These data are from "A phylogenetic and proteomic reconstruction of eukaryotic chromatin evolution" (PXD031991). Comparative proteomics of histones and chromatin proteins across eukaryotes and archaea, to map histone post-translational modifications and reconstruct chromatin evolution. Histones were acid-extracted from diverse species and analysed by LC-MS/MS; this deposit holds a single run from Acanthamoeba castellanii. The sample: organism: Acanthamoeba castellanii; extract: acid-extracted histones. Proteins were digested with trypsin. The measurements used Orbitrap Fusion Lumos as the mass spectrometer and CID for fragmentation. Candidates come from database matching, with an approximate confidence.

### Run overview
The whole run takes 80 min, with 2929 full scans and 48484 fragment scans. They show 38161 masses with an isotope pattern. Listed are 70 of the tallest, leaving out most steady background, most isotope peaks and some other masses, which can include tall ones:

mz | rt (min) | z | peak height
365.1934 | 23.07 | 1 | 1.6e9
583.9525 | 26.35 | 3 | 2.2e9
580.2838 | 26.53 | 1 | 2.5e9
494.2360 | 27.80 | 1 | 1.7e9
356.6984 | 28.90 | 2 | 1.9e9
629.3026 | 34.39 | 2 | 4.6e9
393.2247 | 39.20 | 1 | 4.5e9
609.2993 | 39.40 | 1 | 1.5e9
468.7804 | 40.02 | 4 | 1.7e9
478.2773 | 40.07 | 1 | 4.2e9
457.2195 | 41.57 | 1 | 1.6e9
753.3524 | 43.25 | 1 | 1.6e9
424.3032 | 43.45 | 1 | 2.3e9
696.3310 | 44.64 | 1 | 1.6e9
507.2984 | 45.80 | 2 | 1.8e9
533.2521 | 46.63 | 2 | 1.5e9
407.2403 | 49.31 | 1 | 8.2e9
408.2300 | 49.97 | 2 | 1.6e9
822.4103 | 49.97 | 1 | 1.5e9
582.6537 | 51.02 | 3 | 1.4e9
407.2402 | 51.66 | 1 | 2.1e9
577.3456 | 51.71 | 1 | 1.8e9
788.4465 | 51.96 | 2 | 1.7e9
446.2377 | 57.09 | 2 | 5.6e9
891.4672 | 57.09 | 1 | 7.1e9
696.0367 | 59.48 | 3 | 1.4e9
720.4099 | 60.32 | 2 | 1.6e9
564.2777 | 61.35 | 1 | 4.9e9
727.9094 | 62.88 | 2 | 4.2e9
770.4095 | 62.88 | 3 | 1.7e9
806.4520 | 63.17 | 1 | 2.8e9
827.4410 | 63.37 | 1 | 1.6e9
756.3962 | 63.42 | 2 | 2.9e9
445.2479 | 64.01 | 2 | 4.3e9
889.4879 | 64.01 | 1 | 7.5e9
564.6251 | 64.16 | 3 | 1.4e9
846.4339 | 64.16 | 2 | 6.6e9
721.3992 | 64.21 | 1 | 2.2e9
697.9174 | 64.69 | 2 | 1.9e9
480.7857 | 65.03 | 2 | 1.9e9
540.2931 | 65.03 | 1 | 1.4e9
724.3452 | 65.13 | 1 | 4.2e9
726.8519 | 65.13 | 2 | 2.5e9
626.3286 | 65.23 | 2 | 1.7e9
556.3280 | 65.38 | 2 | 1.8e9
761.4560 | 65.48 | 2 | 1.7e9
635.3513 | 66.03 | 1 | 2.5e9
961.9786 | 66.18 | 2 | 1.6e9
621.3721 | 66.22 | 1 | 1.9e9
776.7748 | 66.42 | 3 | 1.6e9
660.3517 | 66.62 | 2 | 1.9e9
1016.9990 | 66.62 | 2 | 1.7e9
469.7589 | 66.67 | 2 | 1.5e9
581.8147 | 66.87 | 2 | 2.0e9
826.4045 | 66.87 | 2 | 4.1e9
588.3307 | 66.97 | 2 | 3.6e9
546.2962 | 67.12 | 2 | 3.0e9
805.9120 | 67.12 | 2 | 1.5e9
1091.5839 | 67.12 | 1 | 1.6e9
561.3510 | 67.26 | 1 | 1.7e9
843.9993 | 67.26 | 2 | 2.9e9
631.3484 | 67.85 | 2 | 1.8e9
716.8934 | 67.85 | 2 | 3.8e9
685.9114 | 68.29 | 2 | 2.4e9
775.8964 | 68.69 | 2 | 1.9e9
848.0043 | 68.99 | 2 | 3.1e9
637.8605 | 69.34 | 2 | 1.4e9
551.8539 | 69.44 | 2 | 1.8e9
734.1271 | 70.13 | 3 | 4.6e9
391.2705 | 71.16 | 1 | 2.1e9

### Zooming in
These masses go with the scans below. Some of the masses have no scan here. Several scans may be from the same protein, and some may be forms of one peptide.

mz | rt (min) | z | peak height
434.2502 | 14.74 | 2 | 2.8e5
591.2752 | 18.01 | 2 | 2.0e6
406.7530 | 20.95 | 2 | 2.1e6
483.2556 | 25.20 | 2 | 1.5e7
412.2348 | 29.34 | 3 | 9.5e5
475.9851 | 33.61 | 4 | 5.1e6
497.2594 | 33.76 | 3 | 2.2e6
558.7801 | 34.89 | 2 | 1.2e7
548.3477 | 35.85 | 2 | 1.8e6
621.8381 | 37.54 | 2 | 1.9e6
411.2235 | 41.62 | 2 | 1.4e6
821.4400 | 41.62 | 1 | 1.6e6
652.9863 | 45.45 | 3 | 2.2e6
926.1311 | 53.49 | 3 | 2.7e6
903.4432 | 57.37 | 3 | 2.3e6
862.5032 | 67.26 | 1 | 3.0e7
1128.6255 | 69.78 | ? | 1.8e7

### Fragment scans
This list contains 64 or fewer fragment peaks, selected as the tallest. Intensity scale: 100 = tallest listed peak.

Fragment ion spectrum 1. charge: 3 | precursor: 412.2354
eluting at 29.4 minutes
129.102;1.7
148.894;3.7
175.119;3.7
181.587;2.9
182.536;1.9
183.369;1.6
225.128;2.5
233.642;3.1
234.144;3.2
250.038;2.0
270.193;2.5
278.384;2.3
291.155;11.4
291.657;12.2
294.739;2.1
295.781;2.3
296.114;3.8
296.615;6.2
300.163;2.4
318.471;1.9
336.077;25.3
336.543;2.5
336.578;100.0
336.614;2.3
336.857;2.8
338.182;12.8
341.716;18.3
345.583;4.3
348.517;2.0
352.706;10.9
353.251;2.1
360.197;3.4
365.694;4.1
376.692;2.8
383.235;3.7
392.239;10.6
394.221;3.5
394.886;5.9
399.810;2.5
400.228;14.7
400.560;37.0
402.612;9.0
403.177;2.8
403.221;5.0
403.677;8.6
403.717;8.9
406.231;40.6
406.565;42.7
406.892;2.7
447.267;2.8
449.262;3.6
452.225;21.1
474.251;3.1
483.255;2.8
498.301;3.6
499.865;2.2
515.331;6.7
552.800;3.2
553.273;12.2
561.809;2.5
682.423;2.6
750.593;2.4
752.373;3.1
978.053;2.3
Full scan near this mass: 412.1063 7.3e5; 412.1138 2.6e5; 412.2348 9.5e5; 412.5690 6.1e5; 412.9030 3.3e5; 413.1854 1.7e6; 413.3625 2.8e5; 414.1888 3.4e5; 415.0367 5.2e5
Fragment annotation: 175.119 y1, 338.182 y2, 452.225 y3, 553.273 y4, 483.255 y7 2+, 270.193 b2, 498.301 b4, 682.423 b5, 341.716 b5 2+, 392.239 b6 2+, 449.262 b7 2+, 360.197 y5-H2O 2+, 474.251 y7-H2O 2+, 383.235 b6-H2O 2+, 406.231 p-H2O 3+, 406.565 p-H2O 3+ M+1
Candidates, best first:
1) IRLDK(prop)TNYR: 90%

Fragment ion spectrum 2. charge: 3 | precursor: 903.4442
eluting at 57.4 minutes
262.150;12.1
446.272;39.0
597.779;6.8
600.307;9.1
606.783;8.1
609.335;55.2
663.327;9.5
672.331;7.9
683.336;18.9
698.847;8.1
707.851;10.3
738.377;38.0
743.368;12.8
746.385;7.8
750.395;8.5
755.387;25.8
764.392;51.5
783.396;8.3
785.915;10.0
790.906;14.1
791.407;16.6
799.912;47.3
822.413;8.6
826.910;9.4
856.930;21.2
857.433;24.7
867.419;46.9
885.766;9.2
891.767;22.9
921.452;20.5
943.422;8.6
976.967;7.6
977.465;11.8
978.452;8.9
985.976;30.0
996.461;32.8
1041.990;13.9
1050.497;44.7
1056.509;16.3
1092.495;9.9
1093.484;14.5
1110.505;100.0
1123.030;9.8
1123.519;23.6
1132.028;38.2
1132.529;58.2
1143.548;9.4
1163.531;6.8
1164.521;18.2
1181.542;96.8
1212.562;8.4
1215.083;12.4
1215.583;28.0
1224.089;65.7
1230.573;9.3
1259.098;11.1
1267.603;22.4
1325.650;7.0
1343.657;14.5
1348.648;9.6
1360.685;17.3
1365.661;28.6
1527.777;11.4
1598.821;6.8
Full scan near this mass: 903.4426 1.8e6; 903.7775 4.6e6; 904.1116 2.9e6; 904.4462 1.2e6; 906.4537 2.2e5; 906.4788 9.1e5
Fragment annotation: 262.150 y2, 446.272 y3, 609.335 y4, 738.377 y5, 867.419 y6, 996.461 y7, 1110.505 y8, 1181.542 y9, 1365.661 y10, 683.336 y10 2+, 783.396 y12 2+, 826.910 y13 2+, 822.413 b8, 1056.509 b10, 1143.548 b11, 1230.573 b12, 1343.657 b13, 672.331 b13 2+, 1527.777 b14, 764.392 b14 2+, 1598.821 b15, 799.912 b15 2+, 856.930 b16 2+, 921.452 b17 2+, 985.976 b18 2+, 1050.497 b19 2+, 1132.028 b20 2+, 1224.089 b21 2+, 1267.603 b22 2+, 978.452 y7-H2O, 1092.495 y8-H2O, 1093.484 y8-NH3, 1163.531 y9-H2O, 1164.521 y9-NH3, 1348.648 y10-NH3, 1212.562 b12-H2O, 606.783 b12-H2O 2+, 1325.650 b13-H2O, 663.327 b13-H2O 2+, 755.387 b14-H2O 2+, 790.906 b15-H2O 2+, 976.967 b18-H2O 2+, 977.465 b18-NH3 2+, 1041.990 b19-NH3 2+, 1123.030 b20-H2O 2+, 1123.519 b20-NH3 2+, 1215.083 b21-H2O 2+, 1215.583 b21-NH3 2+, 1259.098 b22-NH3 2+, 791.407 b15-H2O 2+ M+1, 857.433 b16 2+ M+1, 1132.529 b20 2+ M+1
Candidates, best first:
1) ISGQHIADYASSLK(prop)ANEEEYK(prop)SR: 90%

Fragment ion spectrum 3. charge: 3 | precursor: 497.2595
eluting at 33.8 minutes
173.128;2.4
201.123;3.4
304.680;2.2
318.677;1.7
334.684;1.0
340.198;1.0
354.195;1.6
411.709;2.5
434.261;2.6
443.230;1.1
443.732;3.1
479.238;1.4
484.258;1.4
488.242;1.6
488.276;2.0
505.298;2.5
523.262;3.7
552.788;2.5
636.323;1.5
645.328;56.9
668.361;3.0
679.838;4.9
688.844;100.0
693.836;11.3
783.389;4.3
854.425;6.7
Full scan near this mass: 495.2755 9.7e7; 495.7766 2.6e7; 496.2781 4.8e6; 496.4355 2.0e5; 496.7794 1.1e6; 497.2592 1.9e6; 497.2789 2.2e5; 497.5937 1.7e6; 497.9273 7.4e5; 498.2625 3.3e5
Fragment annotation: 434.261 y4, 505.298 y5, 668.361 y6, 334.684 y6 2+, 783.389 y7, 854.425 y8, 484.258 y9 2+, 552.788 y10 2+, 645.328 y12 2+, 688.844 y13 2+, 201.123 b2, 523.262 b5, 318.677 b6 2+, 354.195 b7 2+, 411.709 b8 2+, 488.276 y5-NH3, 636.323 y12-H2O 2+, 679.838 y13-H2O 2+, 173.128 a2
Candidates, best first:
1) ISGQHIADYASSLK: 99%

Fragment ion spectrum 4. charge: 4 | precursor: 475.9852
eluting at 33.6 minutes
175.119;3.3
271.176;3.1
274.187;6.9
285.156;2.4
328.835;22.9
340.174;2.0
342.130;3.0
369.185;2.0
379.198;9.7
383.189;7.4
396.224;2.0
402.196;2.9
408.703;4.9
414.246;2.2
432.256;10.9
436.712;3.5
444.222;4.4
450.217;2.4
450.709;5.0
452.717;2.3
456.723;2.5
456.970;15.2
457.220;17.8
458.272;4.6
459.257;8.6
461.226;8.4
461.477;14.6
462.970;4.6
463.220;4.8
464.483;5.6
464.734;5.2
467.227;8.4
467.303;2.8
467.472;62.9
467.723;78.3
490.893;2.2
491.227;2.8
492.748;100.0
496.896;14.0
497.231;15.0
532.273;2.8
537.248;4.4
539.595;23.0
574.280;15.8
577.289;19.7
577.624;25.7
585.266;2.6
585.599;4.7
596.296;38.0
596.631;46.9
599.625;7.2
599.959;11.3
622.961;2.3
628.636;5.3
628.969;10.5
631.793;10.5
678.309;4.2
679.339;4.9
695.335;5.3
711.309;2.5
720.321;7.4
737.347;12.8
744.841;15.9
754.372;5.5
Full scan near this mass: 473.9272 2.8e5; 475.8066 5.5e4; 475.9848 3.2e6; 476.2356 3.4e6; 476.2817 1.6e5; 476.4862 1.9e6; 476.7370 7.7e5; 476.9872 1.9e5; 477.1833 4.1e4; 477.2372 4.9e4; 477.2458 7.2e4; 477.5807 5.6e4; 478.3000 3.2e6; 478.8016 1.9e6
Fragment annotation: 175.119 y1, 274.187 y2, 532.273 y4, 679.339 y5, 340.174 y5 2+, 408.703 y6 2+, 444.222 y7 2+, 492.748 y8 2+, 328.835 y8 3+, 574.280 y9 2+, 383.189 y9 3+, 631.793 y10 2+, 744.841 y12 2+, 496.896 y12 3+, 539.595 y13 3+, 577.289 y14 3+, 596.296 y15 3+, 285.156 b3, 754.372 b7, 457.220 b12 3+, 396.224 b4-NH3, 737.347 b7-NH3, 450.217 b8-H2O 2+, 450.709 b8-NH3 2+, 342.130 PED internal, 711.309 PAHFEE internal, 497.231 y12 3+ M+1, 577.624 y14 3+ M+1, 596.631 y15 3+ M+1
Candidates, best first:
1) NGLKPEDYPAHFEEVR: 99%

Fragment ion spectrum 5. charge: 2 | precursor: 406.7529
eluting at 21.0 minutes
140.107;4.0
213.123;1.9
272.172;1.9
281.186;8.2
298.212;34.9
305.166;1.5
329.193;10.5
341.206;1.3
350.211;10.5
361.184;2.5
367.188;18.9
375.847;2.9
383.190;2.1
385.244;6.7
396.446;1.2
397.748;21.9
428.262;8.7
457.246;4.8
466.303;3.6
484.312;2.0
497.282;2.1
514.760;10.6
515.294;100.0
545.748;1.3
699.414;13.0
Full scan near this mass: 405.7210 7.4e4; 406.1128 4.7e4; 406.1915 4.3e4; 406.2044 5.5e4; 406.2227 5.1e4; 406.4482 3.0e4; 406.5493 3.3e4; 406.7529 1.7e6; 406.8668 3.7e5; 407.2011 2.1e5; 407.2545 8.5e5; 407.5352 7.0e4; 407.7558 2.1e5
Fragment annotation: 272.172 y2, 329.193 y3, 428.262 y4, 515.294 y5, 699.414 y6, 350.211 y6 2+, 298.212 b2, 385.244 b3, 484.312 b4, 497.282 y5-H2O, 341.206 y6-H2O 2+, 281.186 b2-NH3, 466.303 b4-H2O, 397.748 p-H2O 2+
Candidates, best first:
1) IK(prop)SVGPR: 90%

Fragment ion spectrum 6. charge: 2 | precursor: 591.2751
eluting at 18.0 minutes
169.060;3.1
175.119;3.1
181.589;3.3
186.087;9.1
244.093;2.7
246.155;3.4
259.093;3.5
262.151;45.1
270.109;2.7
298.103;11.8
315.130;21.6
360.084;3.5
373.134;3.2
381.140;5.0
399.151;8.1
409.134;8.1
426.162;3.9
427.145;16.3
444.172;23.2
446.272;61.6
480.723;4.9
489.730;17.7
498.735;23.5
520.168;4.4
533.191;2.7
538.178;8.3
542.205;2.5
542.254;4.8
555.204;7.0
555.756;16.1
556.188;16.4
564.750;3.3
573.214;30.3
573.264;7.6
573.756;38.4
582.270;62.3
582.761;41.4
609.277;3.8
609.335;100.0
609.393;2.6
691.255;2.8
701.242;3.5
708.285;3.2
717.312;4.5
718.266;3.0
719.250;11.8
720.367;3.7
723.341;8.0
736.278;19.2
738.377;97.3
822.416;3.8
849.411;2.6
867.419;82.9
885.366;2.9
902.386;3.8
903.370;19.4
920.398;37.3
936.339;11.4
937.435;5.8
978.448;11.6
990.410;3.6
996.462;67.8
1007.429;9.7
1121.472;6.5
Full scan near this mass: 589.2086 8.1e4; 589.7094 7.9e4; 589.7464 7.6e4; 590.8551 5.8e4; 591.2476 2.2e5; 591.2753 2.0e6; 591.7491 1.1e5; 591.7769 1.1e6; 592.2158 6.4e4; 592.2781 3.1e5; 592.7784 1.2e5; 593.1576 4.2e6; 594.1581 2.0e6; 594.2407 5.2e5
Compared with scan 2, this peptide measures about 1526.78 Da lighter. Shared peaks include scan 2's y2, y3, y4, y5, y6 and y7.
Fragment annotation: 175.119 y1, 262.151 y2, 446.272 y3, 609.335 y4, 738.377 y5, 867.419 y6, 996.462 y7, 498.735 y7 2+, 555.756 y8 2+, 186.087 b2, 315.130 b3, 444.172 b4, 573.214 b5, 736.278 b6, 920.398 b7, 1007.429 b8, 720.367 y5-H2O, 849.411 y6-H2O, 978.448 y7-H2O, 489.730 y7-H2O 2+, 169.060 b2-NH3, 298.103 b3-NH3, 426.162 b4-H2O, 427.145 b4-NH3, 555.204 b5-H2O, 556.188 b5-NH3, 718.266 b6-H2O, 719.250 b6-NH3, 902.386 b7-H2O, 903.370 b7-NH3, 990.410 b8-NH3, 708.285 a6, 582.270 p-H2O 2+, 582.761 p-NH3 2+, 244.093 NE internal, 259.093 EE internal, 373.134 NEE internal
Candidates, best first:
1) ANEEEYK(prop)SR: 90%

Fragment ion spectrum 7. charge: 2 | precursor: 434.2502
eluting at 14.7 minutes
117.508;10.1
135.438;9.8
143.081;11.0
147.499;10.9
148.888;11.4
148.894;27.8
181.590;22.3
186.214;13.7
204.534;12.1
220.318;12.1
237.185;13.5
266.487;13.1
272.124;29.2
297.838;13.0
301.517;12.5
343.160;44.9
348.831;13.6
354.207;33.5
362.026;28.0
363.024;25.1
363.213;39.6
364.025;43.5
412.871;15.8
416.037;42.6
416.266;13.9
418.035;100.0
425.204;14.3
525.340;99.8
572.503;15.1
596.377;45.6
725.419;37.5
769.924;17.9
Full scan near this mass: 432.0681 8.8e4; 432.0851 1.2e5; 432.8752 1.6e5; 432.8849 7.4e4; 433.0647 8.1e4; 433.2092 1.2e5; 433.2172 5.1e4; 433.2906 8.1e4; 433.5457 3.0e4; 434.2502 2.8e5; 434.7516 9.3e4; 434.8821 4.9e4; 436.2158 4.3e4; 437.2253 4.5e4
Fragment annotation: 525.340 y4, 596.377 y5, 725.419 y6, 363.213 y6 2+, 143.081 b2, 272.124 b3, 343.160 b4, 354.207 y6-H2O 2+
Candidates, best first:
1) AAEAPKPK(prop): 20%
2) AAEAPK(prop)PK: 20%
3) another sequence or form: 60%

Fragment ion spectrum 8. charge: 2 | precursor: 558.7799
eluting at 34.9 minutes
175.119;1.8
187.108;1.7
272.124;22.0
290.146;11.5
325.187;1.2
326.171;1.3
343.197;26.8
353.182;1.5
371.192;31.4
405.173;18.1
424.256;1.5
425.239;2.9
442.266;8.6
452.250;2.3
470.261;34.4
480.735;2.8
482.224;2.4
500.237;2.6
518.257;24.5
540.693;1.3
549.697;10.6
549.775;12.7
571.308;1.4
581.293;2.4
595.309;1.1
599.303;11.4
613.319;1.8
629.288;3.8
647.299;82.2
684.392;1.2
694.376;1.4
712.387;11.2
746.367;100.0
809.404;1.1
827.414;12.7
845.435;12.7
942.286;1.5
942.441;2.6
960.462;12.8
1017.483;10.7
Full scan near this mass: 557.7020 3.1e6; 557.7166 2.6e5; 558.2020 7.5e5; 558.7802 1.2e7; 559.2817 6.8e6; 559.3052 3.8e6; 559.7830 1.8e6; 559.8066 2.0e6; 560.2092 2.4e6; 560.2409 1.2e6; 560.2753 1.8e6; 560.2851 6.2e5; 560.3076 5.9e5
Fragment annotation: 175.119 y1, 290.146 y2, 405.173 y3, 518.257 y4, 647.299 y5, 746.367 y6, 845.435 y7, 960.462 y8, 480.735 y8 2+, 1017.483 y9, 272.124 b3, 371.192 b4, 470.261 b5, 599.303 b6, 712.387 b7, 827.414 b8, 942.441 b9, 629.288 y5-H2O, 353.182 b4-H2O, 452.250 b5-H2O, 581.293 b6-H2O, 694.376 b7-H2O, 809.404 b8-H2O, 343.197 a4, 442.266 a5, 571.308 a6, 684.392 a7, 549.775 p-H2O 2+
Candidates, best first:
1) VGDVVELDDR: 99%

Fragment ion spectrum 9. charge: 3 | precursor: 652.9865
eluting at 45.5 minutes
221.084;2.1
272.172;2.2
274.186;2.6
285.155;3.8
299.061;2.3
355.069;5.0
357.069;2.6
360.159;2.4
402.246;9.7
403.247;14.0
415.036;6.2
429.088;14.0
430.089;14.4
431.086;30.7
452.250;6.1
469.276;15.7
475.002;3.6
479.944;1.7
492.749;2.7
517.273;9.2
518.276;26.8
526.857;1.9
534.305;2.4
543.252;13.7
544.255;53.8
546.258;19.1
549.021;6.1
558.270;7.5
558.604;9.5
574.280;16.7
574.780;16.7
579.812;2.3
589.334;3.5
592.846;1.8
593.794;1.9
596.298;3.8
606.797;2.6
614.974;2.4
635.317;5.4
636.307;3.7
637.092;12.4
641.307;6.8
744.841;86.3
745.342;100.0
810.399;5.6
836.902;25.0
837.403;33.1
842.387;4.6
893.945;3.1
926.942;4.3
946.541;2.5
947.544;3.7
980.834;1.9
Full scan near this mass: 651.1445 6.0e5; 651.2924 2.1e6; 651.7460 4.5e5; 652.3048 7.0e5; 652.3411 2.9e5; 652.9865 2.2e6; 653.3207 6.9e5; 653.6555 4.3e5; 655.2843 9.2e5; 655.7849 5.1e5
Fragment annotation: 274.186 y2, 492.749 y8 2+, 574.280 y9 2+, 744.841 y12 2+, 836.902 y13 2+, 558.270 y13 3+, 614.974 y15 3+, 285.155 b3, 469.276 b4, 810.399 b7, 842.387 b14 2+, 452.250 b4-NH3, 558.604 y13 3+ M+1, 574.780 y9 2+ M+1, 745.342 y12 2+ M+1, 837.403 y13 2+ M+1
Candidates, best first:
1) NGLK(prop)PEDYPAHFEEVR: 40%
2) another sequence or form: 60%

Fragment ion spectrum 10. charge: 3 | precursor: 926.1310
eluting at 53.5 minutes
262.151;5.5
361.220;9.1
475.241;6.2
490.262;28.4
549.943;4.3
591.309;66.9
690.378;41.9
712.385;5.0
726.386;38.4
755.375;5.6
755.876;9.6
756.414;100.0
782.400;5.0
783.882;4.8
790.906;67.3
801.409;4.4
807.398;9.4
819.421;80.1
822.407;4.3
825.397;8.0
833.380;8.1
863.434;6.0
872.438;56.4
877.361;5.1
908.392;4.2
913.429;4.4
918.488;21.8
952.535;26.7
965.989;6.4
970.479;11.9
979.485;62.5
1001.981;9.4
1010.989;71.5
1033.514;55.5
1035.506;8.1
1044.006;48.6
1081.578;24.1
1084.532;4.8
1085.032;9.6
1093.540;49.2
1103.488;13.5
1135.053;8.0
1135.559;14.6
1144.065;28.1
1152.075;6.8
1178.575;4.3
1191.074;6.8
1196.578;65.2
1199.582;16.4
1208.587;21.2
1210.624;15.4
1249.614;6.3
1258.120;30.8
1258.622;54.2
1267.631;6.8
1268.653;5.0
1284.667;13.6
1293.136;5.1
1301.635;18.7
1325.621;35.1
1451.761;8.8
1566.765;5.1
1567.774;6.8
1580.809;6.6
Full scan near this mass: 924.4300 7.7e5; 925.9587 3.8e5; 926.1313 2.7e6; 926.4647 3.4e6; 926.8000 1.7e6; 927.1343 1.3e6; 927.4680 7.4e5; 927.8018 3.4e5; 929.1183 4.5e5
Fragment annotation: none
Candidates, best first: no reliable match

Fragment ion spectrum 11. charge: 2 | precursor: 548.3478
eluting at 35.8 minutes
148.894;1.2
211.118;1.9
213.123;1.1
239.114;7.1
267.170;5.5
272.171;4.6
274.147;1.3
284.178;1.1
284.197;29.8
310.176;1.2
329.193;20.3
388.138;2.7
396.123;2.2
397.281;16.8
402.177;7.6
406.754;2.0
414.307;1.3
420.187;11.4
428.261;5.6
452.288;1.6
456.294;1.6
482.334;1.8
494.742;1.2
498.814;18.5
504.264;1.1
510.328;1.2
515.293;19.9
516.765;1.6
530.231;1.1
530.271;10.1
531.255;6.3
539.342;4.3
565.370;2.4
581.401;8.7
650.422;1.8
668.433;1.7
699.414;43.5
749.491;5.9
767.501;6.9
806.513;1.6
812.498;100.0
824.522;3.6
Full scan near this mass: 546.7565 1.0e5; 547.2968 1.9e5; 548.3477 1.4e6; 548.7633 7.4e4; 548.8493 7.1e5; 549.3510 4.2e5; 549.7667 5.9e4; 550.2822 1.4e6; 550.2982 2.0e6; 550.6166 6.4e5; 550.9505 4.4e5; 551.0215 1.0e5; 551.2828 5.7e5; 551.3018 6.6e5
Compared with scan 5, the neutral mass is about 283.19 Da heavier. Shared peaks include that scan's y2, y3, y4, y5 and y6. Moved by the same mass: scan 5's b2 to 581.401 (b4 here), b3 to 668.433 (b5 here), b4 to 767.501 (b6 here).
Fragment annotation: 272.171 y2, 329.193 y3, 428.261 y4, 515.293 y5, 699.414 y6, 812.498 y7, 406.754 y7 2+, 498.814 y8 2+, 284.197 b2, 397.281 b3, 581.401 b4, 668.433 b5, 767.501 b6, 824.522 b7, 267.170 b2-NH3, 650.422 b5-H2O, 749.491 b6-H2O, 806.513 b7-H2O, 452.288 b8-H2O 2+, 539.342 p-H2O 2+, 482.334 K(prop)IK(prop) internal
Candidates, best first:
1) VK(prop)IK(prop)SVGPR: 90%

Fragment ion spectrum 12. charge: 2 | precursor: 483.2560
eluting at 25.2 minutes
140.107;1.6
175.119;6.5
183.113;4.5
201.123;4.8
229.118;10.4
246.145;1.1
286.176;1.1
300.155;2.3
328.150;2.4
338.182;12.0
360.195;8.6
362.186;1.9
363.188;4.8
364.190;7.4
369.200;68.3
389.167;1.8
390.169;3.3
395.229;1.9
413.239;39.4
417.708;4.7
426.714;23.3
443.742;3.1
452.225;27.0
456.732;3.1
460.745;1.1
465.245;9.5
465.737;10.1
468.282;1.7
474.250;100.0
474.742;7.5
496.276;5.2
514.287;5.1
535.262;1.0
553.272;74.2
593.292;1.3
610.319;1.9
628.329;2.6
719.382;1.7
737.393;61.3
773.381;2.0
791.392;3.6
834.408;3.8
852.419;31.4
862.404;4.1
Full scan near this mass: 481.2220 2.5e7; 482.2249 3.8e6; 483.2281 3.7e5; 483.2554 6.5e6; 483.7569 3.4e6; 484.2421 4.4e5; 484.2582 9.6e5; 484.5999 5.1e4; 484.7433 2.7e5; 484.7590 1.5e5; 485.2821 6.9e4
Against scan 1, this peptide measures about 269.19 Da lighter. The peaks in common include scan 1's y1, y2, y3 and y4. Moved by the same mass: scan 1's b4 to 229.118 (b2 here), b5 to 413.239 (b3 here).
Fragment annotation: 175.119 y1, 338.182 y2, 452.225 y3, 553.272 y4, 737.393 y5, 369.200 y5 2+, 852.419 y6, 426.714 y6 2+, 229.118 b2, 413.239 b3, 514.287 b4, 628.329 b5, 791.392 b6, 535.262 y4-H2O, 719.382 y5-H2O, 360.195 y5-H2O 2+, 834.408 y6-H2O, 417.708 y6-H2O 2+, 395.229 b3-H2O, 496.276 b4-H2O, 610.319 b5-H2O, 773.381 b6-H2O, 201.123 a2, 474.250 p-H2O 2+, 474.742 p-NH3 2+, 286.176 K(prop)T internal, 300.155 DK(prop) internal
Candidates, best first:
1) LDK(prop)TNYR: 90%

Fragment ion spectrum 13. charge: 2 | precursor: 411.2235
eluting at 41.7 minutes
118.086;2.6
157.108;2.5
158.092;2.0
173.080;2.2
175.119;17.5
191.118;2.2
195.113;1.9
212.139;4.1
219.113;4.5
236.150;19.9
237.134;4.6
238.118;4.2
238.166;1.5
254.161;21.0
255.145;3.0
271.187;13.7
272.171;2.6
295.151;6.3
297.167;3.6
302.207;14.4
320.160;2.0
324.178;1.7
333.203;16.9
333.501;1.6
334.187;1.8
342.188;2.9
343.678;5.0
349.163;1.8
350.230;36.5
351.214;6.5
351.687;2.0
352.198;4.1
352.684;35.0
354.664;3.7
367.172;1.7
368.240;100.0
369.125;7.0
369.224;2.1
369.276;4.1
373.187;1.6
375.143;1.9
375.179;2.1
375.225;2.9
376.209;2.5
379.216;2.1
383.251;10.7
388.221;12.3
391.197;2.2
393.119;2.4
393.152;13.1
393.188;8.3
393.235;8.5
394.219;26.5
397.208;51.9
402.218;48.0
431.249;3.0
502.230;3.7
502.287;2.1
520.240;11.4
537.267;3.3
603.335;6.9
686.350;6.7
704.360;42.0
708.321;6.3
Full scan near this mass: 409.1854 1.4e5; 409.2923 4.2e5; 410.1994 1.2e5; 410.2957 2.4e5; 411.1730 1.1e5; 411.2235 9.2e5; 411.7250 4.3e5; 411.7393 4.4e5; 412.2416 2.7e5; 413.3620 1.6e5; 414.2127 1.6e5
Fragment annotation: 118.086 y1, 302.207 y2, 431.249 y3, 502.287 y4, 603.335 y5, 219.113 b2, 320.160 b3, 391.197 b4, 520.240 b5, 704.360 b6, 352.684 b6 2+, 373.187 b4-H2O, 502.230 b5-H2O, 686.350 b6-H2O, 343.678 b6-H2O 2+, 191.118 a2, 402.218 p-H2O 2+
Candidates, best first:
1) FATAEK(prop)V: 90%

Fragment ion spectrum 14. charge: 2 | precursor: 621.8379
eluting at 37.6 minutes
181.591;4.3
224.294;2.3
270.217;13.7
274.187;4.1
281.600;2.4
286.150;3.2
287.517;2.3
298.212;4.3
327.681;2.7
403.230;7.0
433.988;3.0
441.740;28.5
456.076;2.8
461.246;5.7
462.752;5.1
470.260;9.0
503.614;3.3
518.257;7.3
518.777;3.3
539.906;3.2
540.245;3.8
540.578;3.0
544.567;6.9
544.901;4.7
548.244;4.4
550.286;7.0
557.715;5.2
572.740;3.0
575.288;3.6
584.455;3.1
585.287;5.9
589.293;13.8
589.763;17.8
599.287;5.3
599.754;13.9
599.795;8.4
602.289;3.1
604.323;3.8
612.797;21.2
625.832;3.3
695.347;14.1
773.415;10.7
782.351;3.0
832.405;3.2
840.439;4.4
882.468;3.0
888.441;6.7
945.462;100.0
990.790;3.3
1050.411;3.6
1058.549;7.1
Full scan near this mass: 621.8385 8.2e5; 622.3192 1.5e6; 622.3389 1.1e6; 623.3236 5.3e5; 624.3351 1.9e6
Fragment annotation: 274.187 y2, 403.230 y3, 518.257 y4, 589.293 y5, 773.415 y6, 888.441 y7, 945.462 y8, 1058.549 y9, 298.212 b2, 470.260 b4, 840.439 b7, 270.217 a2
Candidates, best first:
1) K(prop)LGDK(prop)ADEVR: 85%
2) another sequence or form: 15%

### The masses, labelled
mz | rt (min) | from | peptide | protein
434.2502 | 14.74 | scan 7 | AAEAPKPK(prop) (only a guess) | rpl18p, if the peptide is right
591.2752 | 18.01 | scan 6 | ANEEEYK(prop)SR | rpl18p
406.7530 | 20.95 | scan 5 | IK(prop)SVGPR | Deoxyribonuclease/rho motif-related TRAM domain containing protein (A0A060HET4)
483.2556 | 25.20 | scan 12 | LDK(prop)TNYR | rpl18p
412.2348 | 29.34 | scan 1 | IRLDK(prop)TNYR | rpl18p
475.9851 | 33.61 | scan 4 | NGLKPEDYPAHFEEVR | rpl18p
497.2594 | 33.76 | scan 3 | ISGQHIADYASSLK | rpl18p
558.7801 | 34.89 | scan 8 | VGDVVELDDR | Peptidyl-prolyl cis-trans isomerase (A0A060HPH9)
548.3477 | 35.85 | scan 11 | VK(prop)IK(prop)SVGPR | Deoxyribonuclease/rho motif-related TRAM domain containing protein (A0A060HET4)
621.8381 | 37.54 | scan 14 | K(prop)LGDK(prop)ADEVR | Peptidyl-prolyl cis-trans isomerase (A0A060HPH9)
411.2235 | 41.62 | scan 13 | FATAEK(prop)V | Deoxyribonuclease/rho motif-related TRAM domain containing protein (A0A060HET4)
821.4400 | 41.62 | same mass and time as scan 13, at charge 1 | FATAEK(prop)V | Deoxyribonuclease/rho motif-related TRAM domain containing protein (A0A060HET4)
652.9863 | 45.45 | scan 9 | NGLK(prop)PEDYPAHFEEVR (only a guess) | rpl18p, if the peptide is right
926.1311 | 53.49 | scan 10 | unknown | -
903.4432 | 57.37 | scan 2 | ISGQHIADYASSLK(prop)ANEEEYK(prop)SR | rpl18p
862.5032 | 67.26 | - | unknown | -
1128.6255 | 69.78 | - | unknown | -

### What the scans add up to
- Scans 1, 2, 3, 4, 6 and 12: 6 peptides of Large ribosomal subunit protein uL18 (rpl18p, A0A060HR24, Nitrososphaera viennensis). These scans cover residues 10-18, 138-160 and 167-182 of its 237 residues. Scans 7 and 9 may belong here too.
- Scans 5, 11 and 13: 3 peptides of Deoxyribonuclease/rho motif-related TRAM domain containing protein (NVIE_009570, A0A060HET4, Nitrososphaera viennensis). These scans cover residues 65-80 of its 80 residues.
- Scans 8 and 14: 2 peptides of Peptidyl-prolyl cis-trans isomerase (NVIE_012080, A0A060HPH9, Nitrososphaera viennensis). These scans cover residues 89-108 of its 245 residues.